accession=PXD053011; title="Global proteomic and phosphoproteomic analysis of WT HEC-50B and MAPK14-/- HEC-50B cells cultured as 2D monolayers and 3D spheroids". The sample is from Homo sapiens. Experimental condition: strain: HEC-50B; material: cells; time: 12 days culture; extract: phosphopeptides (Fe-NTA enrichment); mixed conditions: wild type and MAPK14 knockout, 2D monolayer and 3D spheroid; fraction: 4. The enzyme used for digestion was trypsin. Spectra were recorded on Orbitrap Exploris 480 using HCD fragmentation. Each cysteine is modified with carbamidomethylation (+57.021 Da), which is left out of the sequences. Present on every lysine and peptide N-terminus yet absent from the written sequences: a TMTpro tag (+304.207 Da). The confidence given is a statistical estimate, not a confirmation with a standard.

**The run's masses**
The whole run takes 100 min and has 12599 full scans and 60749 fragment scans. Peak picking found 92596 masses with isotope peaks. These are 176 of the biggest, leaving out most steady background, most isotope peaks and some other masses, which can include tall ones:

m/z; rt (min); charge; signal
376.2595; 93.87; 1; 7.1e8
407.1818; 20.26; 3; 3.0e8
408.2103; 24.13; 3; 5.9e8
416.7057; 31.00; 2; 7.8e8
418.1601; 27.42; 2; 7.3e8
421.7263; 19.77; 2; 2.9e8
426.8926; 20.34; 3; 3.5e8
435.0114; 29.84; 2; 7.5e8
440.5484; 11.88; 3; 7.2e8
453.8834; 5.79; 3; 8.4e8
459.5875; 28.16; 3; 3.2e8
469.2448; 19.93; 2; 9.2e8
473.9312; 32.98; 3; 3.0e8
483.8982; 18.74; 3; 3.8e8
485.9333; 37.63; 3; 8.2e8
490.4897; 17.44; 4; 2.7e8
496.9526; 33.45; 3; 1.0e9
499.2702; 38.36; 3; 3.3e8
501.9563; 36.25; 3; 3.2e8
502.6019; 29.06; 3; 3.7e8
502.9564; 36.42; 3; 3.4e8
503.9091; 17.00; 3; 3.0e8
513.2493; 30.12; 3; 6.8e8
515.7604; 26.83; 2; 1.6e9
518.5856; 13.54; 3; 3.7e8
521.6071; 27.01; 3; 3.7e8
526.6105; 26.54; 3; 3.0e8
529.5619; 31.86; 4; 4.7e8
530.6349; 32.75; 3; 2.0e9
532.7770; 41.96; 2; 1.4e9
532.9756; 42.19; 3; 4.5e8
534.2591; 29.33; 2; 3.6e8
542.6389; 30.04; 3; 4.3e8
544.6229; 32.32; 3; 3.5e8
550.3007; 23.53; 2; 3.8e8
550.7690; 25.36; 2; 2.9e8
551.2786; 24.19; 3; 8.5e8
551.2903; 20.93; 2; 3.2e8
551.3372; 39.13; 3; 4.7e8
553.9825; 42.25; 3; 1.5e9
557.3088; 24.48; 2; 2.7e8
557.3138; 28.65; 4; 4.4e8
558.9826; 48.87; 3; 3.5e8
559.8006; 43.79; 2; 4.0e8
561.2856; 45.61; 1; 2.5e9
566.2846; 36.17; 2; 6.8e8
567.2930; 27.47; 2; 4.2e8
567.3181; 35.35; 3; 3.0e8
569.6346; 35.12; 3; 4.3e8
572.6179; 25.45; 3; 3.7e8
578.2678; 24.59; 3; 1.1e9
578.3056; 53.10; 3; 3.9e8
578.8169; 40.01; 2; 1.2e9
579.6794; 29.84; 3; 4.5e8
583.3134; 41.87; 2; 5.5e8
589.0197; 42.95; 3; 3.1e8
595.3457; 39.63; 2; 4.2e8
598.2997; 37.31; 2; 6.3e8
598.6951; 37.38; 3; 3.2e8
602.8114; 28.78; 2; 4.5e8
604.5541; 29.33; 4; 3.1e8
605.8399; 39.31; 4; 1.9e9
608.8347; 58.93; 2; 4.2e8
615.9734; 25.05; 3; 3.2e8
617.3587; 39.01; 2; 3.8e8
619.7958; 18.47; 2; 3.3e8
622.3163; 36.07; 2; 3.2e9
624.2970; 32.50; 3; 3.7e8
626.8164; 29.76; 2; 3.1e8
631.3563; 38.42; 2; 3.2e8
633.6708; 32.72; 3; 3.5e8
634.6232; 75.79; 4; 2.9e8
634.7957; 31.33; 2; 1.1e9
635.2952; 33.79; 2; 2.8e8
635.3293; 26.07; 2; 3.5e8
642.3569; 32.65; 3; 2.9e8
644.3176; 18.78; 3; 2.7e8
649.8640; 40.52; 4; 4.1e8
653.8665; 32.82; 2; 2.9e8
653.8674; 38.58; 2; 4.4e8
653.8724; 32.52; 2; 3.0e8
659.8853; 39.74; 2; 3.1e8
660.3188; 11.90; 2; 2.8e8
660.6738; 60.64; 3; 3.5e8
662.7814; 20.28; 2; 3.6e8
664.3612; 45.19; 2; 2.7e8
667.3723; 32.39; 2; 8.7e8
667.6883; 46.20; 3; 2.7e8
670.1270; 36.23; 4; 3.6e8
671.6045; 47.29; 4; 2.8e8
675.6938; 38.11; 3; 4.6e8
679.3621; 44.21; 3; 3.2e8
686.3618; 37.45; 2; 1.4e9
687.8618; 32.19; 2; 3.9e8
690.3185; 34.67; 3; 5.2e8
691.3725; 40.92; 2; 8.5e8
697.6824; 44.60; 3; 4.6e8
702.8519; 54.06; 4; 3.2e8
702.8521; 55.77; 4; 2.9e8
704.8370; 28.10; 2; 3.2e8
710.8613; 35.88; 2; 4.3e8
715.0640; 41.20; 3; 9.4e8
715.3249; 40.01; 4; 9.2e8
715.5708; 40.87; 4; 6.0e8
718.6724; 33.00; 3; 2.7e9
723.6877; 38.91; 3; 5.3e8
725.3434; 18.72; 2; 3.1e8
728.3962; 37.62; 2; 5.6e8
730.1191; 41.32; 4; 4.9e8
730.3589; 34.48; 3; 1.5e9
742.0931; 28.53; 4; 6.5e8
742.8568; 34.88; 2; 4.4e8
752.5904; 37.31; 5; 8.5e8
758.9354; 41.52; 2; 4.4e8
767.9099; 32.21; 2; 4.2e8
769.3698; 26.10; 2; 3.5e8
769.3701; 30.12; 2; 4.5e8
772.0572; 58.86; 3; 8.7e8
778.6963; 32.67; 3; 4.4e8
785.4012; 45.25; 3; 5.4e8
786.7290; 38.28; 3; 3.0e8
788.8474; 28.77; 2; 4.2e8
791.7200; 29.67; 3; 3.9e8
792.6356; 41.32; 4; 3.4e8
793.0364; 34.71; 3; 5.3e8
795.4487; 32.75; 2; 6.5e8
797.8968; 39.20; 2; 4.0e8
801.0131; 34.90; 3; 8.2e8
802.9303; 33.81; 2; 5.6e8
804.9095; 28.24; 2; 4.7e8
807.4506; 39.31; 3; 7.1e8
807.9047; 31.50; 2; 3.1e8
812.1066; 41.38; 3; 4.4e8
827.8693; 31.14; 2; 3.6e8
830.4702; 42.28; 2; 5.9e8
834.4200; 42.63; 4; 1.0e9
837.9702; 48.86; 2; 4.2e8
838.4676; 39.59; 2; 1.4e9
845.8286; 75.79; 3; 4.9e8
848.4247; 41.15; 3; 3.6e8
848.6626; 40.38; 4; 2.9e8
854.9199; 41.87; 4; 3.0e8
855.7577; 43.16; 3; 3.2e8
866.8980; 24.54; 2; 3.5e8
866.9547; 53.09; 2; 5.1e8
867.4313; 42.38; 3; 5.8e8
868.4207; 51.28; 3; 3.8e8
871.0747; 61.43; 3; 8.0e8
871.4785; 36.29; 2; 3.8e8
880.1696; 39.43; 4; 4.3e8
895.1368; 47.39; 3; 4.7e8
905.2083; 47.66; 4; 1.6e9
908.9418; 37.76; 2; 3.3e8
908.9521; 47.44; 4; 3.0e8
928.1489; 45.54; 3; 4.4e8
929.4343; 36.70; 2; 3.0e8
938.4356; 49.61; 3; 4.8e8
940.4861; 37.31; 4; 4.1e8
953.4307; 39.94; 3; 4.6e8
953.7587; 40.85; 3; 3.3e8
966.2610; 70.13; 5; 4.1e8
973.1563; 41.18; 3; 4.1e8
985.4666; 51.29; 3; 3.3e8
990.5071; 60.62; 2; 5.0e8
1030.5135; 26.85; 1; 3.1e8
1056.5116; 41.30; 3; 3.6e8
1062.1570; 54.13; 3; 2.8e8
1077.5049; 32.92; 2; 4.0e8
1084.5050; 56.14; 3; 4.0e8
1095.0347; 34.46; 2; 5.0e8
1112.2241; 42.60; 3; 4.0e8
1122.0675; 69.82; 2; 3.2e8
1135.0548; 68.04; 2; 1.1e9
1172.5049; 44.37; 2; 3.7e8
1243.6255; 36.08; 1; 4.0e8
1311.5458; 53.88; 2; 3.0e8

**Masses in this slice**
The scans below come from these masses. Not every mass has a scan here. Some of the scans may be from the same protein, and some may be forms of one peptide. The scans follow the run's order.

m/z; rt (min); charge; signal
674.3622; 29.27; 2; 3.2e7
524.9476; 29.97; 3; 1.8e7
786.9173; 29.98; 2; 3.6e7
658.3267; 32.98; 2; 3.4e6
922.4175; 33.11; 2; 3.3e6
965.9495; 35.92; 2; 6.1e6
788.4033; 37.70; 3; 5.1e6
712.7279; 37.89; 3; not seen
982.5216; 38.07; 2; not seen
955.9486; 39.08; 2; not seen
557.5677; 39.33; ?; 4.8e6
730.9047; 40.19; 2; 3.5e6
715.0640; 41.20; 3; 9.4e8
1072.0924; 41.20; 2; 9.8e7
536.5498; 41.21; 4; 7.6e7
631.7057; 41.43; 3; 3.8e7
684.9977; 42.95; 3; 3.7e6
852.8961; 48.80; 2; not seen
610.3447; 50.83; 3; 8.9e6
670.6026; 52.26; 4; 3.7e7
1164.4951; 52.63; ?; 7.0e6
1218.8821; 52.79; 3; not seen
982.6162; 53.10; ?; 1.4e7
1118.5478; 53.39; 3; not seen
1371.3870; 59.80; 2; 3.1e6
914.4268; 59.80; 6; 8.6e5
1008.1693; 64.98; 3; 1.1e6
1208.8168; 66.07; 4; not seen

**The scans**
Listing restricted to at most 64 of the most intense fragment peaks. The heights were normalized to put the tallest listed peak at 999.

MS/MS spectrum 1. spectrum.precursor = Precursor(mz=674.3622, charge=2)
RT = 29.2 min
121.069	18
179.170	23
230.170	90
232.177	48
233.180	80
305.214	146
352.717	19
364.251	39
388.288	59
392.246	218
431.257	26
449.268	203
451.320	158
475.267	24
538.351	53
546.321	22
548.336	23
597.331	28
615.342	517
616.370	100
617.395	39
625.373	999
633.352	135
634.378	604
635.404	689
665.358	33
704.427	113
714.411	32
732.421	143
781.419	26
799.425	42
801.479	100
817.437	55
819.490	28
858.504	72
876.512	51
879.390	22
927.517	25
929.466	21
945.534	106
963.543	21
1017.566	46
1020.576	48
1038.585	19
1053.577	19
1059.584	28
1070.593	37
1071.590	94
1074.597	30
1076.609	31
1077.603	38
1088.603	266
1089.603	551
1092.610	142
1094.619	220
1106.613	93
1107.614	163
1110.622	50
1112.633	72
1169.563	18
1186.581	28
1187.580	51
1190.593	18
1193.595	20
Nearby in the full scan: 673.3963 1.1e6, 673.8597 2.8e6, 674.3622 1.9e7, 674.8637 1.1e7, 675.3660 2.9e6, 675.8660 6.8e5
Ranked matches:
* SGPS[Phospho]PSK, near certain
Protein: Methylthioribulose-1-phosphate dehydratase (APIP, Q96GX9)
Peak assignments: tag ion = 305.214; y4-98^2 = 352.717; a1 = 364.251; b1 = 392.246; b2-18 = 431.257; b2 = 449.268; y1 = 451.320; y2 = 538.351; b3 = 546.321; b4-98 = 615.342; y3-18 = 617.395; parent-98^2 = 625.373; y3 = 635.404; parent-18^2 = 665.358; y4-98 = 704.427; b6-98 = 799.425; y5-98 = 801.479; y6-98 = 858.504; b6-18 = 879.390

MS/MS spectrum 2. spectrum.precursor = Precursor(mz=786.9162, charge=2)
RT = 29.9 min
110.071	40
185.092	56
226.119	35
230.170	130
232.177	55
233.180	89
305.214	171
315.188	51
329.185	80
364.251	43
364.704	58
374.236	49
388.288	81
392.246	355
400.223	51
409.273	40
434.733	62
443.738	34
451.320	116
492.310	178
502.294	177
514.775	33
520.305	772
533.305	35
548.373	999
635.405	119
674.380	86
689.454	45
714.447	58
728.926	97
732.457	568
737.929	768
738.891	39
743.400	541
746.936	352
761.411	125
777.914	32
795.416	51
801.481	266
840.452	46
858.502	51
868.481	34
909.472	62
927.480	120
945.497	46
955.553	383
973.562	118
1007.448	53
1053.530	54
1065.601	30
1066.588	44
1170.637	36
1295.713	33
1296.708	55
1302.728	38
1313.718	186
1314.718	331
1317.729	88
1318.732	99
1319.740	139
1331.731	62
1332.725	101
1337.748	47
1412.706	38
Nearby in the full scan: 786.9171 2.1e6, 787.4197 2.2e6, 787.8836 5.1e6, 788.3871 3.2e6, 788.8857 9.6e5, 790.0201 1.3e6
Ranked matches:
* SQPGS[Phospho]PSPK, near certain
Protein: Chromodomain-helicase-DNA-binding protein 4 (CHD4, Q14839)
Peak assignments: int PS = 185.092; int QP = 226.119; tag ion = 305.214; a1 = 364.251; b1 = 392.246; y1 = 451.320; a2 = 492.310; b2-18 = 502.294; b2 = 520.305; y2 = 548.373; y3 = 635.405; b4 = 674.380; y4-18 = 714.447; y4 = 732.457; parent-98^2 = 737.929; b5-98 = 743.400; parent-18^2 = 777.914; y5-98 = 801.481; b6-98 = 840.452; y6-98 = 858.502; b7-98 = 927.480; y7-98 = 955.553; b7-18 = 1007.448; y7 = 1053.530

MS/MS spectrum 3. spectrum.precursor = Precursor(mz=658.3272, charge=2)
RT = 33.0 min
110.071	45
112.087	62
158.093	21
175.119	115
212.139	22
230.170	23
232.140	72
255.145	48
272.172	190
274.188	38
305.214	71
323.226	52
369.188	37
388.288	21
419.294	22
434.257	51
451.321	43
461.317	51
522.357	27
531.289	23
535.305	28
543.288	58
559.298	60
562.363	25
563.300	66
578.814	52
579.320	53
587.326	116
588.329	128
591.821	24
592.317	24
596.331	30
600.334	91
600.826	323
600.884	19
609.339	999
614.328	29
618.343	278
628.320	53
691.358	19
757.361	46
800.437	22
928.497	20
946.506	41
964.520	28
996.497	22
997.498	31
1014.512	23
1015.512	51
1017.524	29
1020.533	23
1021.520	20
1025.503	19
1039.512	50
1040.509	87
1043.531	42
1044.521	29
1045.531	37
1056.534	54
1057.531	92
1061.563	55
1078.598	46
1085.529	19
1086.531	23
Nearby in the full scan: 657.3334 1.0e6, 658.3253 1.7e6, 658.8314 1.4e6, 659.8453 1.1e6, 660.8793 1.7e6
Ranked matches:
* RES[Phospho]WTPR, toss-up
* RESWT[Phospho]PR, long shot
The peaks do not settle the modification site.
Protein: Zinc finger FYVE domain-containing protein 26 (ZFYVE26, Q68DK2)
Peak assignments (first sequence): imm(R-17) = 112.087; y1-17 = 158.093; y1 = 175.119; y2-17 = 255.145; y2 = 272.172; tag ion = 305.214; b1 = 461.317; y4 = 559.298; a2 = 562.363; parent-98^2 = 609.339; y5-98 = 628.320; b3 = 757.361; b5-98 = 946.506

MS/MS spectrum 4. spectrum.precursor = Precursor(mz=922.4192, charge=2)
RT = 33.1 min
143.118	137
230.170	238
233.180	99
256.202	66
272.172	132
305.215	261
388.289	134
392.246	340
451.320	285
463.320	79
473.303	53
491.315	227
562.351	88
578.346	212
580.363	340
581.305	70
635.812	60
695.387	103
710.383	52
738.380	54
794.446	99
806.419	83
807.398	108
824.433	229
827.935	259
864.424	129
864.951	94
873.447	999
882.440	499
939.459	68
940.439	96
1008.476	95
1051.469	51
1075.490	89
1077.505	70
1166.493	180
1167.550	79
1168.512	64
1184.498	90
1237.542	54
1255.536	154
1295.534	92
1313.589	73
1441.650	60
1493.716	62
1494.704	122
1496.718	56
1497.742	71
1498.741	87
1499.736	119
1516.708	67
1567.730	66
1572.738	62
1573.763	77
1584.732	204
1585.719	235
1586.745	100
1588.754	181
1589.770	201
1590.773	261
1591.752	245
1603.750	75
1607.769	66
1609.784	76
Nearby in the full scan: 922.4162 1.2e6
Ranked matches:
* SVSCS[Phospho]DEDEK, near certain
Protein: BRCA2-interacting transcriptional repressor EMSY (EMSY, Q7Z589)
Peak assignments: tag ion = 305.215; b1 = 392.246; y1 = 451.320; a2 = 463.320; b2-18 = 473.303; b2 = 491.315; y2-18 = 562.351; b3 = 578.346; y2 = 580.363; y3 = 695.387; a4 = 710.383; b4 = 738.380; y4-18 = 806.419; b5-98 = 807.398; y4 = 824.433; y5 = 939.459; y6-98 = 1008.476; b7-98 = 1051.469; b8-98 = 1166.493; y7-98 = 1168.512; y8-98 = 1255.536; b9-98 = 1295.534

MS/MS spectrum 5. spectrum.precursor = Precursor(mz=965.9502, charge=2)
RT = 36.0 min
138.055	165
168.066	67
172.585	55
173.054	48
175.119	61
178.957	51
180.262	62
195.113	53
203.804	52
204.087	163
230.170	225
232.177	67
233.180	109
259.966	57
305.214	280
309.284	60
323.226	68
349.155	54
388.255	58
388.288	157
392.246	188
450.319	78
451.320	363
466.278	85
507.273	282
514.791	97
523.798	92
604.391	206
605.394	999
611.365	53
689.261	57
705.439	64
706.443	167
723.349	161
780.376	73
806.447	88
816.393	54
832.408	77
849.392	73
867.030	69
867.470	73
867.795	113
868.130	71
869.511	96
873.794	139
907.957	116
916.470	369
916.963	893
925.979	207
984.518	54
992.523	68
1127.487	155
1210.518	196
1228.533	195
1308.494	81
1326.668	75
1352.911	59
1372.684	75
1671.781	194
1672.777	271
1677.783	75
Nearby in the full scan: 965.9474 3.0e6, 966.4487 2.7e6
Ranked matches:
* SDSEGS[Phospho]DYTPGK, near certain
Protein: Chromodomain-helicase-DNA-binding protein 4 (CHD4, Q14839)
Peak assignments: tag ion = 305.214; b1 = 392.246; y1 = 451.320; b2 = 507.273; y3 = 605.394; y4 = 706.443; b4 = 723.349; b5 = 780.376; b6-98 = 849.392; y5 = 869.511; parent-98^2 = 916.963; b8-98 = 1127.487; b9-98 = 1228.533; b9-18 = 1308.494

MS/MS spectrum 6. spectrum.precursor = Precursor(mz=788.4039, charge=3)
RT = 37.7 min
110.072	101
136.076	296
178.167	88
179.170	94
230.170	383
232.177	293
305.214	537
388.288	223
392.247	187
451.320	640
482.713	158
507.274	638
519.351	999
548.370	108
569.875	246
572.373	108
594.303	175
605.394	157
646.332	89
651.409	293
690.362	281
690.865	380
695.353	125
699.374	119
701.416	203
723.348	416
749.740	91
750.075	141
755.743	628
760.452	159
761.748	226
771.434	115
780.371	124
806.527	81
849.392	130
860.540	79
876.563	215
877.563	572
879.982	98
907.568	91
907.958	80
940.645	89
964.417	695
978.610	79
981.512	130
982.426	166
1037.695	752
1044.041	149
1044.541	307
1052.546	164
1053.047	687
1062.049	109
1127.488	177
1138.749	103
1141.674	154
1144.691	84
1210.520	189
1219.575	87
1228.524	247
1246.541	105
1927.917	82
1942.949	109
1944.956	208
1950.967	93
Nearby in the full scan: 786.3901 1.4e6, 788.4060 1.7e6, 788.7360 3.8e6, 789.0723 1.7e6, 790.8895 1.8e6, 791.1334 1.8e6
Compared with scan 5, the neutral mass is about 432.30 Da heavier. Shared peaks include scan 5's b1, b2, b4, b5 and y1. Moved by the same mass: scan 5's y3 to 1037.695 (y4 here), y4 to 1138.749 (y5 here).
Ranked matches:
* SDSEGS[Phospho]DYTPGKK, near certain
Protein: Chromodomain-helicase-DNA-binding protein 4 (CHD4, Q14839)
Peak assignments: imm(Y) = 136.076; tag ion = 305.214; b1 = 392.247; y1 = 451.320; b2 = 507.274; y4^2 = 519.351; y5^2 = 569.875; b3 = 594.303; y6^2 = 651.409; a4 = 695.353; b4 = 723.348; parent-98^3 = 755.743; b5 = 780.371; b6-98 = 849.392; y11-98^2 = 879.982; b12-98^2 = 907.958; y3 = 940.645; b7-98 = 964.417; y4 = 1037.695; b8-98 = 1127.488; y5 = 1138.749; b9-98 = 1228.524

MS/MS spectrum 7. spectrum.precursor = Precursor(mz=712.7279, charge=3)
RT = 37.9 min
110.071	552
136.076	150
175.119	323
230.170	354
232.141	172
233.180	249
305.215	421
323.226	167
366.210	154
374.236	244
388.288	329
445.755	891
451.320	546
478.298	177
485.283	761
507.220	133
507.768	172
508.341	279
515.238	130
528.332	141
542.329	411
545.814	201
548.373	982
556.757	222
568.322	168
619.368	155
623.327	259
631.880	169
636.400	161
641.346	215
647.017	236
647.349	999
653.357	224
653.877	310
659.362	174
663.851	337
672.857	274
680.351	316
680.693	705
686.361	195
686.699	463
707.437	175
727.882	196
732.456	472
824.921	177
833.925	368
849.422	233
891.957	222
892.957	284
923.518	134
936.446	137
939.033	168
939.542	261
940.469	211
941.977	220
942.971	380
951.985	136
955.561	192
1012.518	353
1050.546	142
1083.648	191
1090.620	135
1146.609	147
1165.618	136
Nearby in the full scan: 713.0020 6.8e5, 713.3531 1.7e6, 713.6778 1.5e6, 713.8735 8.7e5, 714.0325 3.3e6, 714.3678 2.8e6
Against scan 2, this peptide measures about 563.34 Da heavier. Recurring here: that scan's y1, y2 and y4. Moved by the same mass: that scan's b2 to 1083.648 (b4 here).
Ranked matches:
* KMSQPGS[Phospho]PSPK, near certain
Protein: Chromodomain-helicase-DNA-binding protein 4 (CHD4, Q14839)
Peak assignments: tag ion = 305.215; y1 = 451.320; b3^2 = 478.298; b4^2 = 542.329; y2 = 548.373; b6^2 = 619.368; b7-98^2 = 653.877; y4 = 732.456; y7-98 = 955.561; b4 = 1083.648

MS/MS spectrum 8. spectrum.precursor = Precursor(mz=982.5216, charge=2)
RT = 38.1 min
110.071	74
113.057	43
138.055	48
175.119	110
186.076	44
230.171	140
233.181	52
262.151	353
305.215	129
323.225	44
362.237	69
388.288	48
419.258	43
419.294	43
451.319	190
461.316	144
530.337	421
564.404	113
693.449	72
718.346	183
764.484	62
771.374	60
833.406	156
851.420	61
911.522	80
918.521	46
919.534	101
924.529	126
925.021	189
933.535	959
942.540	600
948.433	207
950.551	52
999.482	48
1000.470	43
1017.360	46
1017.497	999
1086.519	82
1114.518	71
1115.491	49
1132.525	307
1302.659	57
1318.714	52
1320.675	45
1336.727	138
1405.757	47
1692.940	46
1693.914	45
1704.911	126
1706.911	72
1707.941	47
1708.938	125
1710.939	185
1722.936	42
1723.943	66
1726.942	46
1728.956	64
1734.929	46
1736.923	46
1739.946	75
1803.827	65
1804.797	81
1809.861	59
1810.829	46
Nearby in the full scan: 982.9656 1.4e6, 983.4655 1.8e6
Ranked matches:
* RS[Phospho]PTSTGEAELK, very likely
Protein: MAP/microtubule affinity-regulating kinase 4 (MARK4, Q96L34)
Peak assignments: tag ion = 305.215; y1 = 451.319; b1 = 461.316; b2-98 = 530.337; y2 = 564.404; y3 = 693.449; y4 = 764.484; parent-98^2 = 933.535; y6 = 950.551; b10-98 = 1302.659; y10-18 = 1318.714; y10 = 1336.727; y11-98 = 1405.757

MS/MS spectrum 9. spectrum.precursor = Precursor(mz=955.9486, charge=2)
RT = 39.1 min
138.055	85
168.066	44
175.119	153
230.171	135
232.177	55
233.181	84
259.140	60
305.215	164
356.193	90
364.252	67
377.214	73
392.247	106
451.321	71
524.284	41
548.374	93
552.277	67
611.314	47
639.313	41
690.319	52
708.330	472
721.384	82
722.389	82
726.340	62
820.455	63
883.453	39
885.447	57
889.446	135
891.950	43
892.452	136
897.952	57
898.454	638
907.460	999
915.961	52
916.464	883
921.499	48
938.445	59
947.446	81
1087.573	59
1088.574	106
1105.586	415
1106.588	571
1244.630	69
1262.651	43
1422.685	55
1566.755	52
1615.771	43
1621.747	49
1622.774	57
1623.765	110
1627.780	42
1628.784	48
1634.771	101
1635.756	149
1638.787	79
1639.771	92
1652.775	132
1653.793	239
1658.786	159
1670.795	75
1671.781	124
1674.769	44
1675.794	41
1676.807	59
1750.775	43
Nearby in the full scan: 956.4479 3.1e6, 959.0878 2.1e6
Ranked matches:
* SCSS[Phospho]PSTVGSSLTTR, near certain
Protein: BRCA2-interacting transcriptional repressor EMSY (EMSY, Q7Z589)
Peak assignments: y1 = 175.119; y2-17 = 259.140; tag ion = 305.215; a1 = 364.252; y3 = 377.214; b1 = 392.247; a2 = 524.284; b2 = 552.277; a3 = 611.314; b3 = 639.313; b4-98 = 708.330; y7 = 721.384; y8 = 820.455; y9 = 921.499; y11-18 = 1087.573; y11 = 1105.586; y11+i = 1106.588; b14-98 = 1638.787

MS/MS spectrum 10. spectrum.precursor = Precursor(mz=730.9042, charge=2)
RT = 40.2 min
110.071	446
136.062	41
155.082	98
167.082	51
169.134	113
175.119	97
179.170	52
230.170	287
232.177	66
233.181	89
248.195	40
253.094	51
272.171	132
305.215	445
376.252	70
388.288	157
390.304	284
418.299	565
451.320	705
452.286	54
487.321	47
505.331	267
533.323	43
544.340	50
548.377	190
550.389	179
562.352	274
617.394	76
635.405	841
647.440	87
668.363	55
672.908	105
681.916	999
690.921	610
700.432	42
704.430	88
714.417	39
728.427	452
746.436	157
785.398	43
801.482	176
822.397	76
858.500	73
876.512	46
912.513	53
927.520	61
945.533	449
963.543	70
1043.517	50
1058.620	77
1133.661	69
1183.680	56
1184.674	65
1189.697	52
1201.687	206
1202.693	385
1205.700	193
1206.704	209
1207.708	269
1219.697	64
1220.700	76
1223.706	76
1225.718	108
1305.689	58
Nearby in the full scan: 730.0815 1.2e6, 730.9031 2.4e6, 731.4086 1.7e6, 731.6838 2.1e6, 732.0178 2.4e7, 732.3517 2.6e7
Against scan 1, this peptide measures about 113.08 Da heavier. The peaks in common include scan 1's y1 and y3. Moved by the same mass: scan 1's b1 to 505.331 (b2 here), b2 to 562.352 (b3 here).
Ranked matches:
* ISGPS[Phospho]PSK, very likely
* ISGPSPS[Phospho]K, long shot
The peaks do not settle the modification site.
Protein: Methylthioribulose-1-phosphate dehydratase (APIP, Q96GX9)
Peak assignments (first sequence): int GP = 155.082; tag ion = 305.215; a1 = 390.304; b1 = 418.299; y1 = 451.320; b2-18 = 487.321; b2 = 505.331; b3-18 = 544.340; b3 = 562.352; y3-18 = 617.394; y3 = 635.405; parent-98^2 = 681.916; y4-98 = 704.430; b5-98 = 728.427; y5-98 = 801.482; y6-98 = 858.500; b7-98 = 912.513; y7-98 = 945.533; y7 = 1043.517

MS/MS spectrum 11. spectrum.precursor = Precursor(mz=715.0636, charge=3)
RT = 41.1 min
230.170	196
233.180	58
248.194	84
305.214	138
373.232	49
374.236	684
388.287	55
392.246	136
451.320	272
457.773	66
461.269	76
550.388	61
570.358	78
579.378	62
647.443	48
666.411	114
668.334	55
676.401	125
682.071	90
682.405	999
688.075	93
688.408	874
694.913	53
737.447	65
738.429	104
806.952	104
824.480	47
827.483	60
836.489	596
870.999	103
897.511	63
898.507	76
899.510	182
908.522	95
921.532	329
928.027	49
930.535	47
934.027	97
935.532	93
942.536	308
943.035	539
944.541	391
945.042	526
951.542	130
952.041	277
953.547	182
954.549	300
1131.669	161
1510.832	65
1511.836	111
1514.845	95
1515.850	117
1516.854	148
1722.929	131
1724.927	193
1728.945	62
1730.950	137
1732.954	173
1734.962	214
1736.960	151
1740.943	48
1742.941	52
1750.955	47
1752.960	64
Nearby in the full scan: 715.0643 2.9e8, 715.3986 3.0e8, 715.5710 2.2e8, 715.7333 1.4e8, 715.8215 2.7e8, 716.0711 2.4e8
Ranked matches:
* S[Phospho]PVSTRPLPSASQK, near certain
Protein: Protein LSM14 homolog A (LSM14A, Q8ND56)
Peak assignments: tag ion = 305.214; y1 = 451.320; b6-98^2 = 457.773; y6^2 = 461.269; b3-98 = 570.358; y2 = 579.378; y3 = 666.411; b3 = 668.334; parent-98^3 = 682.405; y10^2 = 694.913; y4 = 737.447; y11^2 = 738.429; y5 = 824.480; y13-18^2 = 827.483; y13^2 = 836.489; y6 = 921.532; y8 = 1131.669

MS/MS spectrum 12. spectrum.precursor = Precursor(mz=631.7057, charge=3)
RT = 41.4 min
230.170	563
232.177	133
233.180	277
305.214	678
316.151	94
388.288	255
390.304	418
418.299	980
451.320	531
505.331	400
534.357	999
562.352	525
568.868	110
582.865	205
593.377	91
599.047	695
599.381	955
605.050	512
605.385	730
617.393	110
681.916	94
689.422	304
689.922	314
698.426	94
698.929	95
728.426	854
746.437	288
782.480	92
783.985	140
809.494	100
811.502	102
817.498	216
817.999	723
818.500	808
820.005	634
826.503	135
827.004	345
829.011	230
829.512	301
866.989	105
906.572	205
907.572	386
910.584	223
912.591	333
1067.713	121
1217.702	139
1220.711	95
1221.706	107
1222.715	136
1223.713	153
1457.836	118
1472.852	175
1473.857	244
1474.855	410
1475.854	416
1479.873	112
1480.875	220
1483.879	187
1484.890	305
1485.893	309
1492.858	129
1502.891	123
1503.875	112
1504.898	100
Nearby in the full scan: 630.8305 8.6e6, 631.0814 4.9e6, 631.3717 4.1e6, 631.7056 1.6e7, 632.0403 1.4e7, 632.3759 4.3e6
Against scan 10, the neutral mass is about 432.30 Da heavier. The peaks in common include scan 10's b1, b2, b3 and y1. Shifted by that mass: scan 10's y3 to 1067.713 (y4 here).
Ranked matches:
* ISGPS[Phospho]PSKK, near certain
Protein: Methylthioribulose-1-phosphate dehydratase (APIP, Q96GX9)
Peak assignments: tag ion = 305.214; a1 = 390.304; b1 = 418.299; y1 = 451.320; b2 = 505.331; y4^2 = 534.357; b3 = 562.352; y5-98^2 = 568.868; parent-98^3 = 599.047; parent-98^3+i = 599.381; y6-98^2 = 617.393; y8-98^2 = 689.422; y8-98^2+i = 689.922; b5-98 = 728.426; y4 = 1067.713

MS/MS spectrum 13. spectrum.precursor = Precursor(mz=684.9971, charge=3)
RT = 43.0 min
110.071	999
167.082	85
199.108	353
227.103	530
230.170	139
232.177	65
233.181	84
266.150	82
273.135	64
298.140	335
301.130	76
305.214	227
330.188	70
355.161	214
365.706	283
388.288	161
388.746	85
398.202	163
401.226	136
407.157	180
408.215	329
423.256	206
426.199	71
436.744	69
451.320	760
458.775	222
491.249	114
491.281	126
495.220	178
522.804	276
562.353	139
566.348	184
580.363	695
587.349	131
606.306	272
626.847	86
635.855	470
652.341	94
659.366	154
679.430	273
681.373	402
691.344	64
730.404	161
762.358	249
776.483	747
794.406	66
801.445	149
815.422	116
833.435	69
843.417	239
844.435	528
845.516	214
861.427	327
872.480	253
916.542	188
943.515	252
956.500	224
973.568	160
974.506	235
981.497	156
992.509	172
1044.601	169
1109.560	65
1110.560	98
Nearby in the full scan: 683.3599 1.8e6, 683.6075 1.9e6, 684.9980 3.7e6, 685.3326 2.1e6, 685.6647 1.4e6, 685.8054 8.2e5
Ranked matches:
* GEDS[Phospho]SVIHYDDK, toss-up
* GEDSS[Phospho]VIHYDDK, toss-up
The peaks do not settle the modification site.
Protein: Chromodomain-helicase-DNA-binding protein 4 (CHD4, Q14839)
Peak assignments (first sequence): imm(H) = 110.071; tag ion = 305.214; y1 = 451.320; y5^2 = 491.249; b2 = 491.281; y2 = 566.348; b3 = 606.306; parent-98^3 = 652.341; y3 = 681.373; b5-98 = 762.358; y4 = 844.435; b6-98 = 861.427; b7-98 = 974.506; y5 = 981.497

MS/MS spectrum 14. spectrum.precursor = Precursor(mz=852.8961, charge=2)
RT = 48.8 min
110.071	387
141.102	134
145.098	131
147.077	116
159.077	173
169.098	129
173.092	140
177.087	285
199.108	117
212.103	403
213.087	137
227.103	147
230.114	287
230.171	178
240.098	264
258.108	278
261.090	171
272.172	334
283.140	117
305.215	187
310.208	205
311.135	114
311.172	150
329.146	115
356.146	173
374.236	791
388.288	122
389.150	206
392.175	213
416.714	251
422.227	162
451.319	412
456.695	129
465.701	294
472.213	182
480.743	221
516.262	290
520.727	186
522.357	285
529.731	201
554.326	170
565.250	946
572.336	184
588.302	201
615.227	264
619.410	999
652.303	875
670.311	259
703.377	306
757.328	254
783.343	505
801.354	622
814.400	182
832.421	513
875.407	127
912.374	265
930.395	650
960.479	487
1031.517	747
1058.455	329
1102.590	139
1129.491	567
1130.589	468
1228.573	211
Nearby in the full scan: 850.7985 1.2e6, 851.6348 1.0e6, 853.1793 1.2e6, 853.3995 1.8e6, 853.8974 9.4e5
Ranked matches:
* S[Phospho]PTMEQAVQTASA, near certain
Protein: Protein LSM14 homolog A (LSM14A, Q8ND56)
Peak assignments: int TA-28 = 145.098; y2-18 = 159.077; int TA = 173.092; y2 = 177.087; int PT = 199.108; y3-18 = 230.114; int EQ-18 = 240.098; int EQ = 258.108; int ME = 261.090; tag ion = 305.215; int EQA-18 = 311.135; int EQA = 329.146; int MEQ = 389.150; b1 = 472.213; b3-98 = 572.336; b3-18 = 652.303; b3 = 670.311; b4-98 = 703.377; b4-18 = 783.343; b4 = 801.354; b5-98 = 832.421; b5 = 930.395; b6-98 = 960.479; b7-98 = 1031.517; b6 = 1058.455; b7 = 1129.491; b8-98 = 1130.589

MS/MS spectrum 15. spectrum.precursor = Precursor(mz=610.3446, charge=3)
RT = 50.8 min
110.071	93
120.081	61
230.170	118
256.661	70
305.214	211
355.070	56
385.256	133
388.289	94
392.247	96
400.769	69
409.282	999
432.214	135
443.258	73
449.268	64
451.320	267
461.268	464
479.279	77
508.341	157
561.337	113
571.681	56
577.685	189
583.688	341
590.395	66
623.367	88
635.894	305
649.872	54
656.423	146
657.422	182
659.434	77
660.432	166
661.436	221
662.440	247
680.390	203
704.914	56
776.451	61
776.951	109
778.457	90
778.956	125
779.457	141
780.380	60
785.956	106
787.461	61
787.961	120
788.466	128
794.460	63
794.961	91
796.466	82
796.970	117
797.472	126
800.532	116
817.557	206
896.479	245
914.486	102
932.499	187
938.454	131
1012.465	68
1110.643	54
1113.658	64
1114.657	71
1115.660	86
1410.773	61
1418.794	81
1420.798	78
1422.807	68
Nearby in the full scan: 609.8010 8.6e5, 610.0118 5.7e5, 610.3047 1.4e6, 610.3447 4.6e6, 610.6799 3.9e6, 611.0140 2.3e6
Ranked matches:
* SS[Phospho]PQLDPLRK, very likely
Protein: Protein LSM14 homolog A (LSM14A, Q8ND56)
Peak assignments: tag ion = 305.214; b1 = 392.247; y4-17^2 = 400.769; y4^2 = 409.282; y1 = 451.320; b2-98 = 461.268; parent-98^3 = 577.685; y2-17 = 590.395; y8^2 = 635.894; y4-17 = 800.532; y4 = 817.557; b6-98 = 914.486; b6 = 1012.465

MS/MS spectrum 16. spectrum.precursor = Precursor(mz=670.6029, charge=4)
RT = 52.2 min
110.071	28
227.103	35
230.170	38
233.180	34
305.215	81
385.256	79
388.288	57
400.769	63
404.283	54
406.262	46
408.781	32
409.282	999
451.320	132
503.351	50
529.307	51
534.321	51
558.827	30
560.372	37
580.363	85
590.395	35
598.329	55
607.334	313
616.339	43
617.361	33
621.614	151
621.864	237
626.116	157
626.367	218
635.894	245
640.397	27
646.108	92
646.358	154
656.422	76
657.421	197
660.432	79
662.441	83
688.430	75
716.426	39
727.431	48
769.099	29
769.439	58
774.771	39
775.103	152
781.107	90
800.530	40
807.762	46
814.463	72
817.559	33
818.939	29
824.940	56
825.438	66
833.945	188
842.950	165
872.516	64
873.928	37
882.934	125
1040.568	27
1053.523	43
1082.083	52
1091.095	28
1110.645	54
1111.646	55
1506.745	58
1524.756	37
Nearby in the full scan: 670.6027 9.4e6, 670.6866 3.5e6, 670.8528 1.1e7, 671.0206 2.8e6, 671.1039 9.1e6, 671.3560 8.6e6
Against scan 15, this peptide measures about 850.37 Da heavier. Shared peaks include scan 15's y1, y4, y4^2 and y8^2.
Ranked matches:
* TQLS[Phospho]QGRSS[Phospho]PQLDPLRK, likely
* TQLS[Phospho]QGRS[Phospho]SPQLDPLRK, long shot
* TQLSQGRS[Phospho]S[Phospho]PQLDPLRK, long shot
The peaks do not settle the modification site.
Protein: Protein LSM14 homolog A (LSM14A, Q8ND56)
Peak assignments (first sequence): tag ion = 305.215; y4-17^2 = 400.769; b1 = 406.262; y4^2 = 409.282; y1 = 451.320; b7-98^2 = 529.307; b2 = 534.321; y2-17 = 590.395; y8^2 = 635.894; parent-98^4 = 646.108; parent-98^4+i = 646.358; b4-98 = 716.426; y4-17 = 800.530; y4 = 817.559; b13-98^2 = 882.934

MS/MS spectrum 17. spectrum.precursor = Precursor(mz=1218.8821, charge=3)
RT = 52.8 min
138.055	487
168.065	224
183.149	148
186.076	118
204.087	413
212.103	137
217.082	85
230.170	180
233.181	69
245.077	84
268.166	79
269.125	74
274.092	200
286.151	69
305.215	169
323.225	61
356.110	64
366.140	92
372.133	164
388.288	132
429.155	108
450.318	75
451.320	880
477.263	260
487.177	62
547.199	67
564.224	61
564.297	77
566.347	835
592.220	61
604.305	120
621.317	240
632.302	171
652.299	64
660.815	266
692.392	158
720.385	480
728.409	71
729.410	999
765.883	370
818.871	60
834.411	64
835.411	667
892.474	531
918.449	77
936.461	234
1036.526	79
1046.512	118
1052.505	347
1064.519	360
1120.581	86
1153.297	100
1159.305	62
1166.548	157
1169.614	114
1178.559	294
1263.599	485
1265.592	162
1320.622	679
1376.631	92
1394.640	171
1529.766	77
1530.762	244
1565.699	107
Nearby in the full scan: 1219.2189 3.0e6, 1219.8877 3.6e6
Ranked matches:
* GDSGVDTQNSEGNADEEDPLGPNCYYDK, near certain
Protein: Protein LSM14 homolog A (LSM14A, Q8ND56)
Peak assignments: int PN = 212.103; int DT = 217.082; int DE = 245.077; int PLG = 268.166; int GPN = 269.125; tag ion = 305.215; int PNC = 372.133; int GPNC = 429.155; y1 = 451.320; b2 = 477.263; b3 = 564.297; y2 = 566.347; b4 = 621.317; y7^2 = 632.302; y8-17^2 = 652.299; y8^2 = 660.815; a5 = 692.392; b5 = 720.385; y3 = 729.410; y10^2 = 765.883; b6 = 835.411; y4 = 892.474; b7-18 = 918.449; b7 = 936.461; a8 = 1036.526; b8-18 = 1046.512; y5 = 1052.505; b8 = 1064.519; y6 = 1166.548; b9 = 1178.559; y7 = 1263.599; b10 = 1265.592; y8 = 1320.622; b11-18 = 1376.631; b11 = 1394.640; y10 = 1530.762; b13 = 1565.699

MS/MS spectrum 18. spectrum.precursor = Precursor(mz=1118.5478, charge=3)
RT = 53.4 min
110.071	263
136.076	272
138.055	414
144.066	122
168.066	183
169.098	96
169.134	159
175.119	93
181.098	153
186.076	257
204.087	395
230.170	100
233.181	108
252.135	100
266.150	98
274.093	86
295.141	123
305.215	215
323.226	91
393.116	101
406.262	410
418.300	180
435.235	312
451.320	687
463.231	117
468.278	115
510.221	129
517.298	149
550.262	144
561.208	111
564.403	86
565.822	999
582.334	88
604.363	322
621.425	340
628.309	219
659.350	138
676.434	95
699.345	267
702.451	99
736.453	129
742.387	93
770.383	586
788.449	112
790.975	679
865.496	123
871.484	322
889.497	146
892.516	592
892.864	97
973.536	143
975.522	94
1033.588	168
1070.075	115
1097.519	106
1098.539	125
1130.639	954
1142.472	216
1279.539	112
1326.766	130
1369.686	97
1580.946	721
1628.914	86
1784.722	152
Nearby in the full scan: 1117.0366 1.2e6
Ranked matches:
* TPTPSTPGDT[Phospho]QPNT[Phospho]PAPVPPAEDGIK, likely
* TPTPST[Phospho]PGDTQPNT[Phospho]PAPVPPAEDGIK, long shot
The peaks do not settle the modification site.
Protein: Chromodomain-helicase-DNA-binding protein 4 (CHD4, Q14839)
Peak assignments (first sequence): int PAP = 266.150; tag ion = 305.215; int PNT[Phospho] = 393.116; b1 = 406.262; y1 = 451.320; int PPAED = 510.221; y7^2 = 517.298; int PNT[Phospho]PA = 561.208; y2 = 564.403; y8^2 = 565.822; b3 = 604.363; y3 = 621.425; y4 = 736.453; b5 = 788.449; y5 = 865.496; b6-18 = 871.484; b6 = 889.497; y7 = 1033.588; y8 = 1130.639; y10 = 1326.766; b11-98 = 1369.686

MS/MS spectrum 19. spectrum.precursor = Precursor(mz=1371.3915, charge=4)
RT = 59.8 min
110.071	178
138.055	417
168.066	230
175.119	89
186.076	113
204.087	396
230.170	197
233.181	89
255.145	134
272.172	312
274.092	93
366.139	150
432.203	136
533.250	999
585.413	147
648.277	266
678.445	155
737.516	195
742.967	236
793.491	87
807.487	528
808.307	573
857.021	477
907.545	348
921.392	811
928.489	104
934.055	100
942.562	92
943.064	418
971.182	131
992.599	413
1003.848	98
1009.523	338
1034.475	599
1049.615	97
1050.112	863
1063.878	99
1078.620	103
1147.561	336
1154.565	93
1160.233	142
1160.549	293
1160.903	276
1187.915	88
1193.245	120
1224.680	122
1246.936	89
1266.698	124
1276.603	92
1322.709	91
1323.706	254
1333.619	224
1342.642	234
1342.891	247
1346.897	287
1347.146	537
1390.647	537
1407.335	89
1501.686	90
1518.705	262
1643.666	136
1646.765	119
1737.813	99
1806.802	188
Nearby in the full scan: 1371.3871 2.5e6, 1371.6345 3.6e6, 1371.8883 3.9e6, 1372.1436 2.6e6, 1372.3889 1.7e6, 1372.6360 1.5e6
Ranked matches:
* KKGEEEVTAVDGYET[Phospho]DHQDYCEVCQQGGEIILCDTCPR isolated at M+1, very likely
* KKGEEEVTAVDGYETDHQDY[Phospho]CEVCQQGGEIILCDTCPR isolated at M+1, long shot
The peaks do not settle the modification site.
Protein: Chromodomain-helicase-DNA-binding protein 4 (CHD4, Q14839)
Peak assignments (first sequence): imm(H) = 110.071; y1 = 175.119; y2-17 = 255.145; y2 = 272.172; y3 = 432.203; y4 = 533.250; b2^2 = 585.413; y5 = 648.277; b4^2 = 678.445; b1 = 737.516; b5^2 = 742.967; b6^2 = 807.487; y6 = 808.307; b7^2 = 857.021; b8^2 = 907.545; y7 = 921.392; b9-18^2 = 934.055; b9^2 = 943.064; b10^2 = 992.599; b18^3 = 1003.848; y8 = 1034.475; b11^2 = 1050.112; b12^2 = 1078.620; y9 = 1147.561; b14^2 = 1224.680; y10 = 1276.603; b16-98^2 = 1323.706; y11 = 1333.619; y12 = 1390.647; y13-17 = 1501.686; y13 = 1518.705; y14 = 1646.765; y15 = 1806.802

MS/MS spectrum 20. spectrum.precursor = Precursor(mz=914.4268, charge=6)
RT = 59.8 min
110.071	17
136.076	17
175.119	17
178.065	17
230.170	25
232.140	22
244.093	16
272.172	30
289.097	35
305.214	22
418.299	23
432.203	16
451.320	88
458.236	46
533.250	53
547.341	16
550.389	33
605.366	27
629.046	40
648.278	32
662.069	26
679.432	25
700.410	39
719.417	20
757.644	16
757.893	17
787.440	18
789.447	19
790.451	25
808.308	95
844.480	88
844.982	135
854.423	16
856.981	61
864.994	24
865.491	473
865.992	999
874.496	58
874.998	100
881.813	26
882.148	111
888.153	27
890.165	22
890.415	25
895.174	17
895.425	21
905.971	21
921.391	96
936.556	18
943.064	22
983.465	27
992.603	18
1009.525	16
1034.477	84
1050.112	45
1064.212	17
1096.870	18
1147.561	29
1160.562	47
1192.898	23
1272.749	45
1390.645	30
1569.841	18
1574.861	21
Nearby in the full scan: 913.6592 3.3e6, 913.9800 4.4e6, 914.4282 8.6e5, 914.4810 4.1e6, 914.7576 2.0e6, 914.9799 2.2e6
Ranked matches:
* KKGEEEVTAVDGYET[Phospho]DHQDYCEVCQQGGEIILCDTCPR, toss-up
* KKGEEEVTAVDGYETDHQDY[Phospho]CEVCQQGGEIILCDTCPR, long shot
* KKGEEEVTAVDGY[Phospho]ETDHQDYCEVCQQGGEIILCDTCPR, long shot
The peaks do not settle the modification site.
Protein: Chromodomain-helicase-DNA-binding protein 4 (CHD4, Q14839)
Peak assignments (first sequence): imm(H) = 110.071; imm(Y) = 136.076; y1 = 175.119; int GGE = 244.093; y2 = 272.172; tag ion = 305.214; y3 = 432.203; y4 = 533.250; b8^3 = 605.366; b9^3 = 629.046; y5 = 648.278; b10^3 = 662.069; b11^3 = 700.410; b12^3 = 719.417; y6 = 808.308; y7 = 921.391; b9^2 = 943.064; b10^2 = 992.603; y8 = 1034.477; b11^2 = 1050.112; y9 = 1147.561; b22^3 = 1192.898; y12 = 1390.645

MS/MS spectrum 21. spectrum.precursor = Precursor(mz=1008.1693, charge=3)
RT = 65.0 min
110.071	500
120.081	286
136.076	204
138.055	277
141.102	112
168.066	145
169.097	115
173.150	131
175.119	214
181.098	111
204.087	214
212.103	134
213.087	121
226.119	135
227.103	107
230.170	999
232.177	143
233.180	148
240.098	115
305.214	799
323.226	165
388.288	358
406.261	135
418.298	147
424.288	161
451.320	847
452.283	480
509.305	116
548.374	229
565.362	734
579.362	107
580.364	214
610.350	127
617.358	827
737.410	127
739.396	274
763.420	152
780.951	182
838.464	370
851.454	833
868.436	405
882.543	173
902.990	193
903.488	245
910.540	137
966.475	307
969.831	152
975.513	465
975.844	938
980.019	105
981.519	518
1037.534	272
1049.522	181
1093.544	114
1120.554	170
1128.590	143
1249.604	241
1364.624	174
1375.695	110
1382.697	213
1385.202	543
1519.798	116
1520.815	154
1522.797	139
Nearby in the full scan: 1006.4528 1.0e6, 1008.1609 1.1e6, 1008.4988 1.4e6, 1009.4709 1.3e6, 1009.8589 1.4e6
Ranked matches:
* FGTEELFKDEAT[Phospho]DGGGDNK, near certain
Protein: Chromodomain-helicase-DNA-binding protein 4 (CHD4, Q14839)
Peak assignments: imm(F) = 120.081; tag ion = 305.214; a1 = 424.288; y1 = 451.320; b1 = 452.283; b2 = 509.305; y2 = 565.362; b3 = 610.350; y4 = 737.410; b4 = 739.396; b8^2 = 780.951; b9^2 = 838.464; y6 = 851.454; b5 = 868.436; b10^2 = 902.990; b10^2+i = 903.488; y7 = 966.475; parent-98^3 = 975.513; parent-98^3+i = 975.844; b12-98^2 = 980.019; b6 = 981.519; b13-98^2 = 1037.534; y8-98 = 1049.522; y9-98 = 1120.554; b7 = 1128.590; y10-98 = 1249.604; y11-98 = 1364.624

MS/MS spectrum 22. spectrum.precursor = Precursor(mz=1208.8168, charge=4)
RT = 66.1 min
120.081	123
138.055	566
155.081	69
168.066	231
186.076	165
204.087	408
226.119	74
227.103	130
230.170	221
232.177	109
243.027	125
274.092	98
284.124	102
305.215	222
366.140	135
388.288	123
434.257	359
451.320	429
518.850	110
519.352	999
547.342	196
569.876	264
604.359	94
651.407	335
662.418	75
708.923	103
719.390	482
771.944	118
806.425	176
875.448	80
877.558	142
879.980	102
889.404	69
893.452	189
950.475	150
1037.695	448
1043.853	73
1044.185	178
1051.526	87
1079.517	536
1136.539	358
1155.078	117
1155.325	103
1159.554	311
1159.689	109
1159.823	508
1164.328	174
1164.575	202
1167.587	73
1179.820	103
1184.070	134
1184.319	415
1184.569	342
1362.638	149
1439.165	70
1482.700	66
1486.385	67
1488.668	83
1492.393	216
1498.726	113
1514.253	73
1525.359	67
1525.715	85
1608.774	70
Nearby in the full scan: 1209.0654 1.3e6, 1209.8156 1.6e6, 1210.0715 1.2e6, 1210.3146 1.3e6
Ranked matches:
* Q[Deamidated]LGDSSGEGPEFVEEEEEVALRS[Phospho]DS[Phospho]EGSDYTPGKK isolated at M+1, very likely
Protein: Chromodomain-helicase-DNA-binding protein 4 (CHD4, Q14839)
Peak assignments: imm(F) = 120.081; int GP = 155.081; int PE = 227.103; int EGP = 284.124; tag ion = 305.215; b1 = 434.257; y1 = 451.320; y4^2 = 519.352; b2 = 547.342; y5^2 = 569.876; b3 = 604.359; y6^2 = 651.407; y7^2 = 708.923; b4 = 719.390; y9-18^2 = 771.944; b5 = 806.425; b6-18 = 875.448; y11-98^2 = 879.980; b6 = 893.452; b7 = 950.475; y4 = 1037.695; a8 = 1051.526; b8 = 1079.517; b9 = 1136.539; parent-98^4 = 1184.070; parent-98^4+i = 1184.319; parent-98^4+2i = 1184.569; b11 = 1362.638; b24-98^2 = 1439.165; y21-98^2 = 1498.726; b13 = 1608.774

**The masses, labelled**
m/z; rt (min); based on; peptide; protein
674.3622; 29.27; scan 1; SGPS[Phospho]PSK; APIP
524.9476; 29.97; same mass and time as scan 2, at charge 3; SQPGS[Phospho]PSPK; CHD4
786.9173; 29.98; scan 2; SQPGS[Phospho]PSPK; CHD4
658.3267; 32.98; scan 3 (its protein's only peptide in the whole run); RES[Phospho]WTPR (site uncertain); ZFYVE26 (rests on one peptide)
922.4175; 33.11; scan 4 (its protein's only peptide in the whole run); SVSCS[Phospho]DEDEK; EMSY (rests on one peptide)
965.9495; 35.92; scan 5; SDSEGS[Phospho]DYTPGK; CHD4
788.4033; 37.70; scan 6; SDSEGS[Phospho]DYTPGKK; CHD4
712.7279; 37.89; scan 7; KMSQPGS[Phospho]PSPK; CHD4
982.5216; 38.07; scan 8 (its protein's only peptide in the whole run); RS[Phospho]PTSTGEAELK; MARK4 (rests on one peptide)
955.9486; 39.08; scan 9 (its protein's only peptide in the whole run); SCSS[Phospho]PSTVGSSLTTR; EMSY (rests on one peptide)
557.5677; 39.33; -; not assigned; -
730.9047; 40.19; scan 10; ISGPS[Phospho]PSK (site uncertain); APIP
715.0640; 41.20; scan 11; S[Phospho]PVSTRPLPSASQK; LSM14A
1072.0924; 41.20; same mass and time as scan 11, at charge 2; S[Phospho]PVSTRPLPSASQK; LSM14A
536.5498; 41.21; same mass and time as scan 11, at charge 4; S[Phospho]PVSTRPLPSASQK; LSM14A
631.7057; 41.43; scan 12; ISGPS[Phospho]PSKK; APIP
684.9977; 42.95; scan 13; GEDS[Phospho]SVIHYDDK (site uncertain); CHD4
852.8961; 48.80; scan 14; S[Phospho]PTMEQAVQTASA; LSM14A
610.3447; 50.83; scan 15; SS[Phospho]PQLDPLRK; LSM14A
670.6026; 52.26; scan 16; TQLS[Phospho]QGRSS[Phospho]PQLDPLRK (site uncertain); LSM14A
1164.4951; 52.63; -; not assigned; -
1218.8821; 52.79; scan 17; GDSGVDTQNSEGNADEEDPLGPNCYYDK; LSM14A
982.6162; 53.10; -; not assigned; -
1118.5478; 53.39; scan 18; TPTPSTPGDT[Phospho]QPNT[Phospho]PAPVPPAEDGIK (site uncertain); CHD4
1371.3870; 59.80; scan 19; KKGEEEVTAVDGYET[Phospho]DHQDYCEVCQQGGEIILCDTCPR isolated at M+1 (site uncertain); CHD4
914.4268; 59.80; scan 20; KKGEEEVTAVDGYET[Phospho]DHQDYCEVCQQGGEIILCDTCPR (site uncertain); CHD4
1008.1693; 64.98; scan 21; FGTEELFKDEAT[Phospho]DGGGDNK; CHD4
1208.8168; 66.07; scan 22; Q[Deamidated]LGDSSGEGPEFVEEEEEVALRS[Phospho]DS[Phospho]EGSDYTPGKK isolated at M+1; CHD4

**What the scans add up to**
- Scans 1, 10 and 12: 3 peptides of Methylthioribulose-1-phosphate dehydratase (APIP, Q96GX9). These scans cover residues 83-91 of its 242 residues.
- Scans 2, 5, 6, 7, 13, 18, 19, 20, 21 and 22: 9 peptides of Chromodomain-helicase-DNA-binding protein 4 (CHD4, Q14839). These scans cover residues 81-115, 353-390, 1221-1239, 1241-1252 and 1529-1565 of its 1912 residues.
- Scans 4 and 9: 2 peptides of BRCA2-interacting transcriptional repressor EMSY (EMSY, Q7Z589). These scans cover residues 191-200 and 1210-1224 of its 1322 residues.
- Scans 11, 14, 15, 16 and 17: 5 peptides of Protein LSM14 homolog A (LSM14A, Q8ND56). These scans cover residues 175-204, 216-229 and 338-365 of its 463 residues.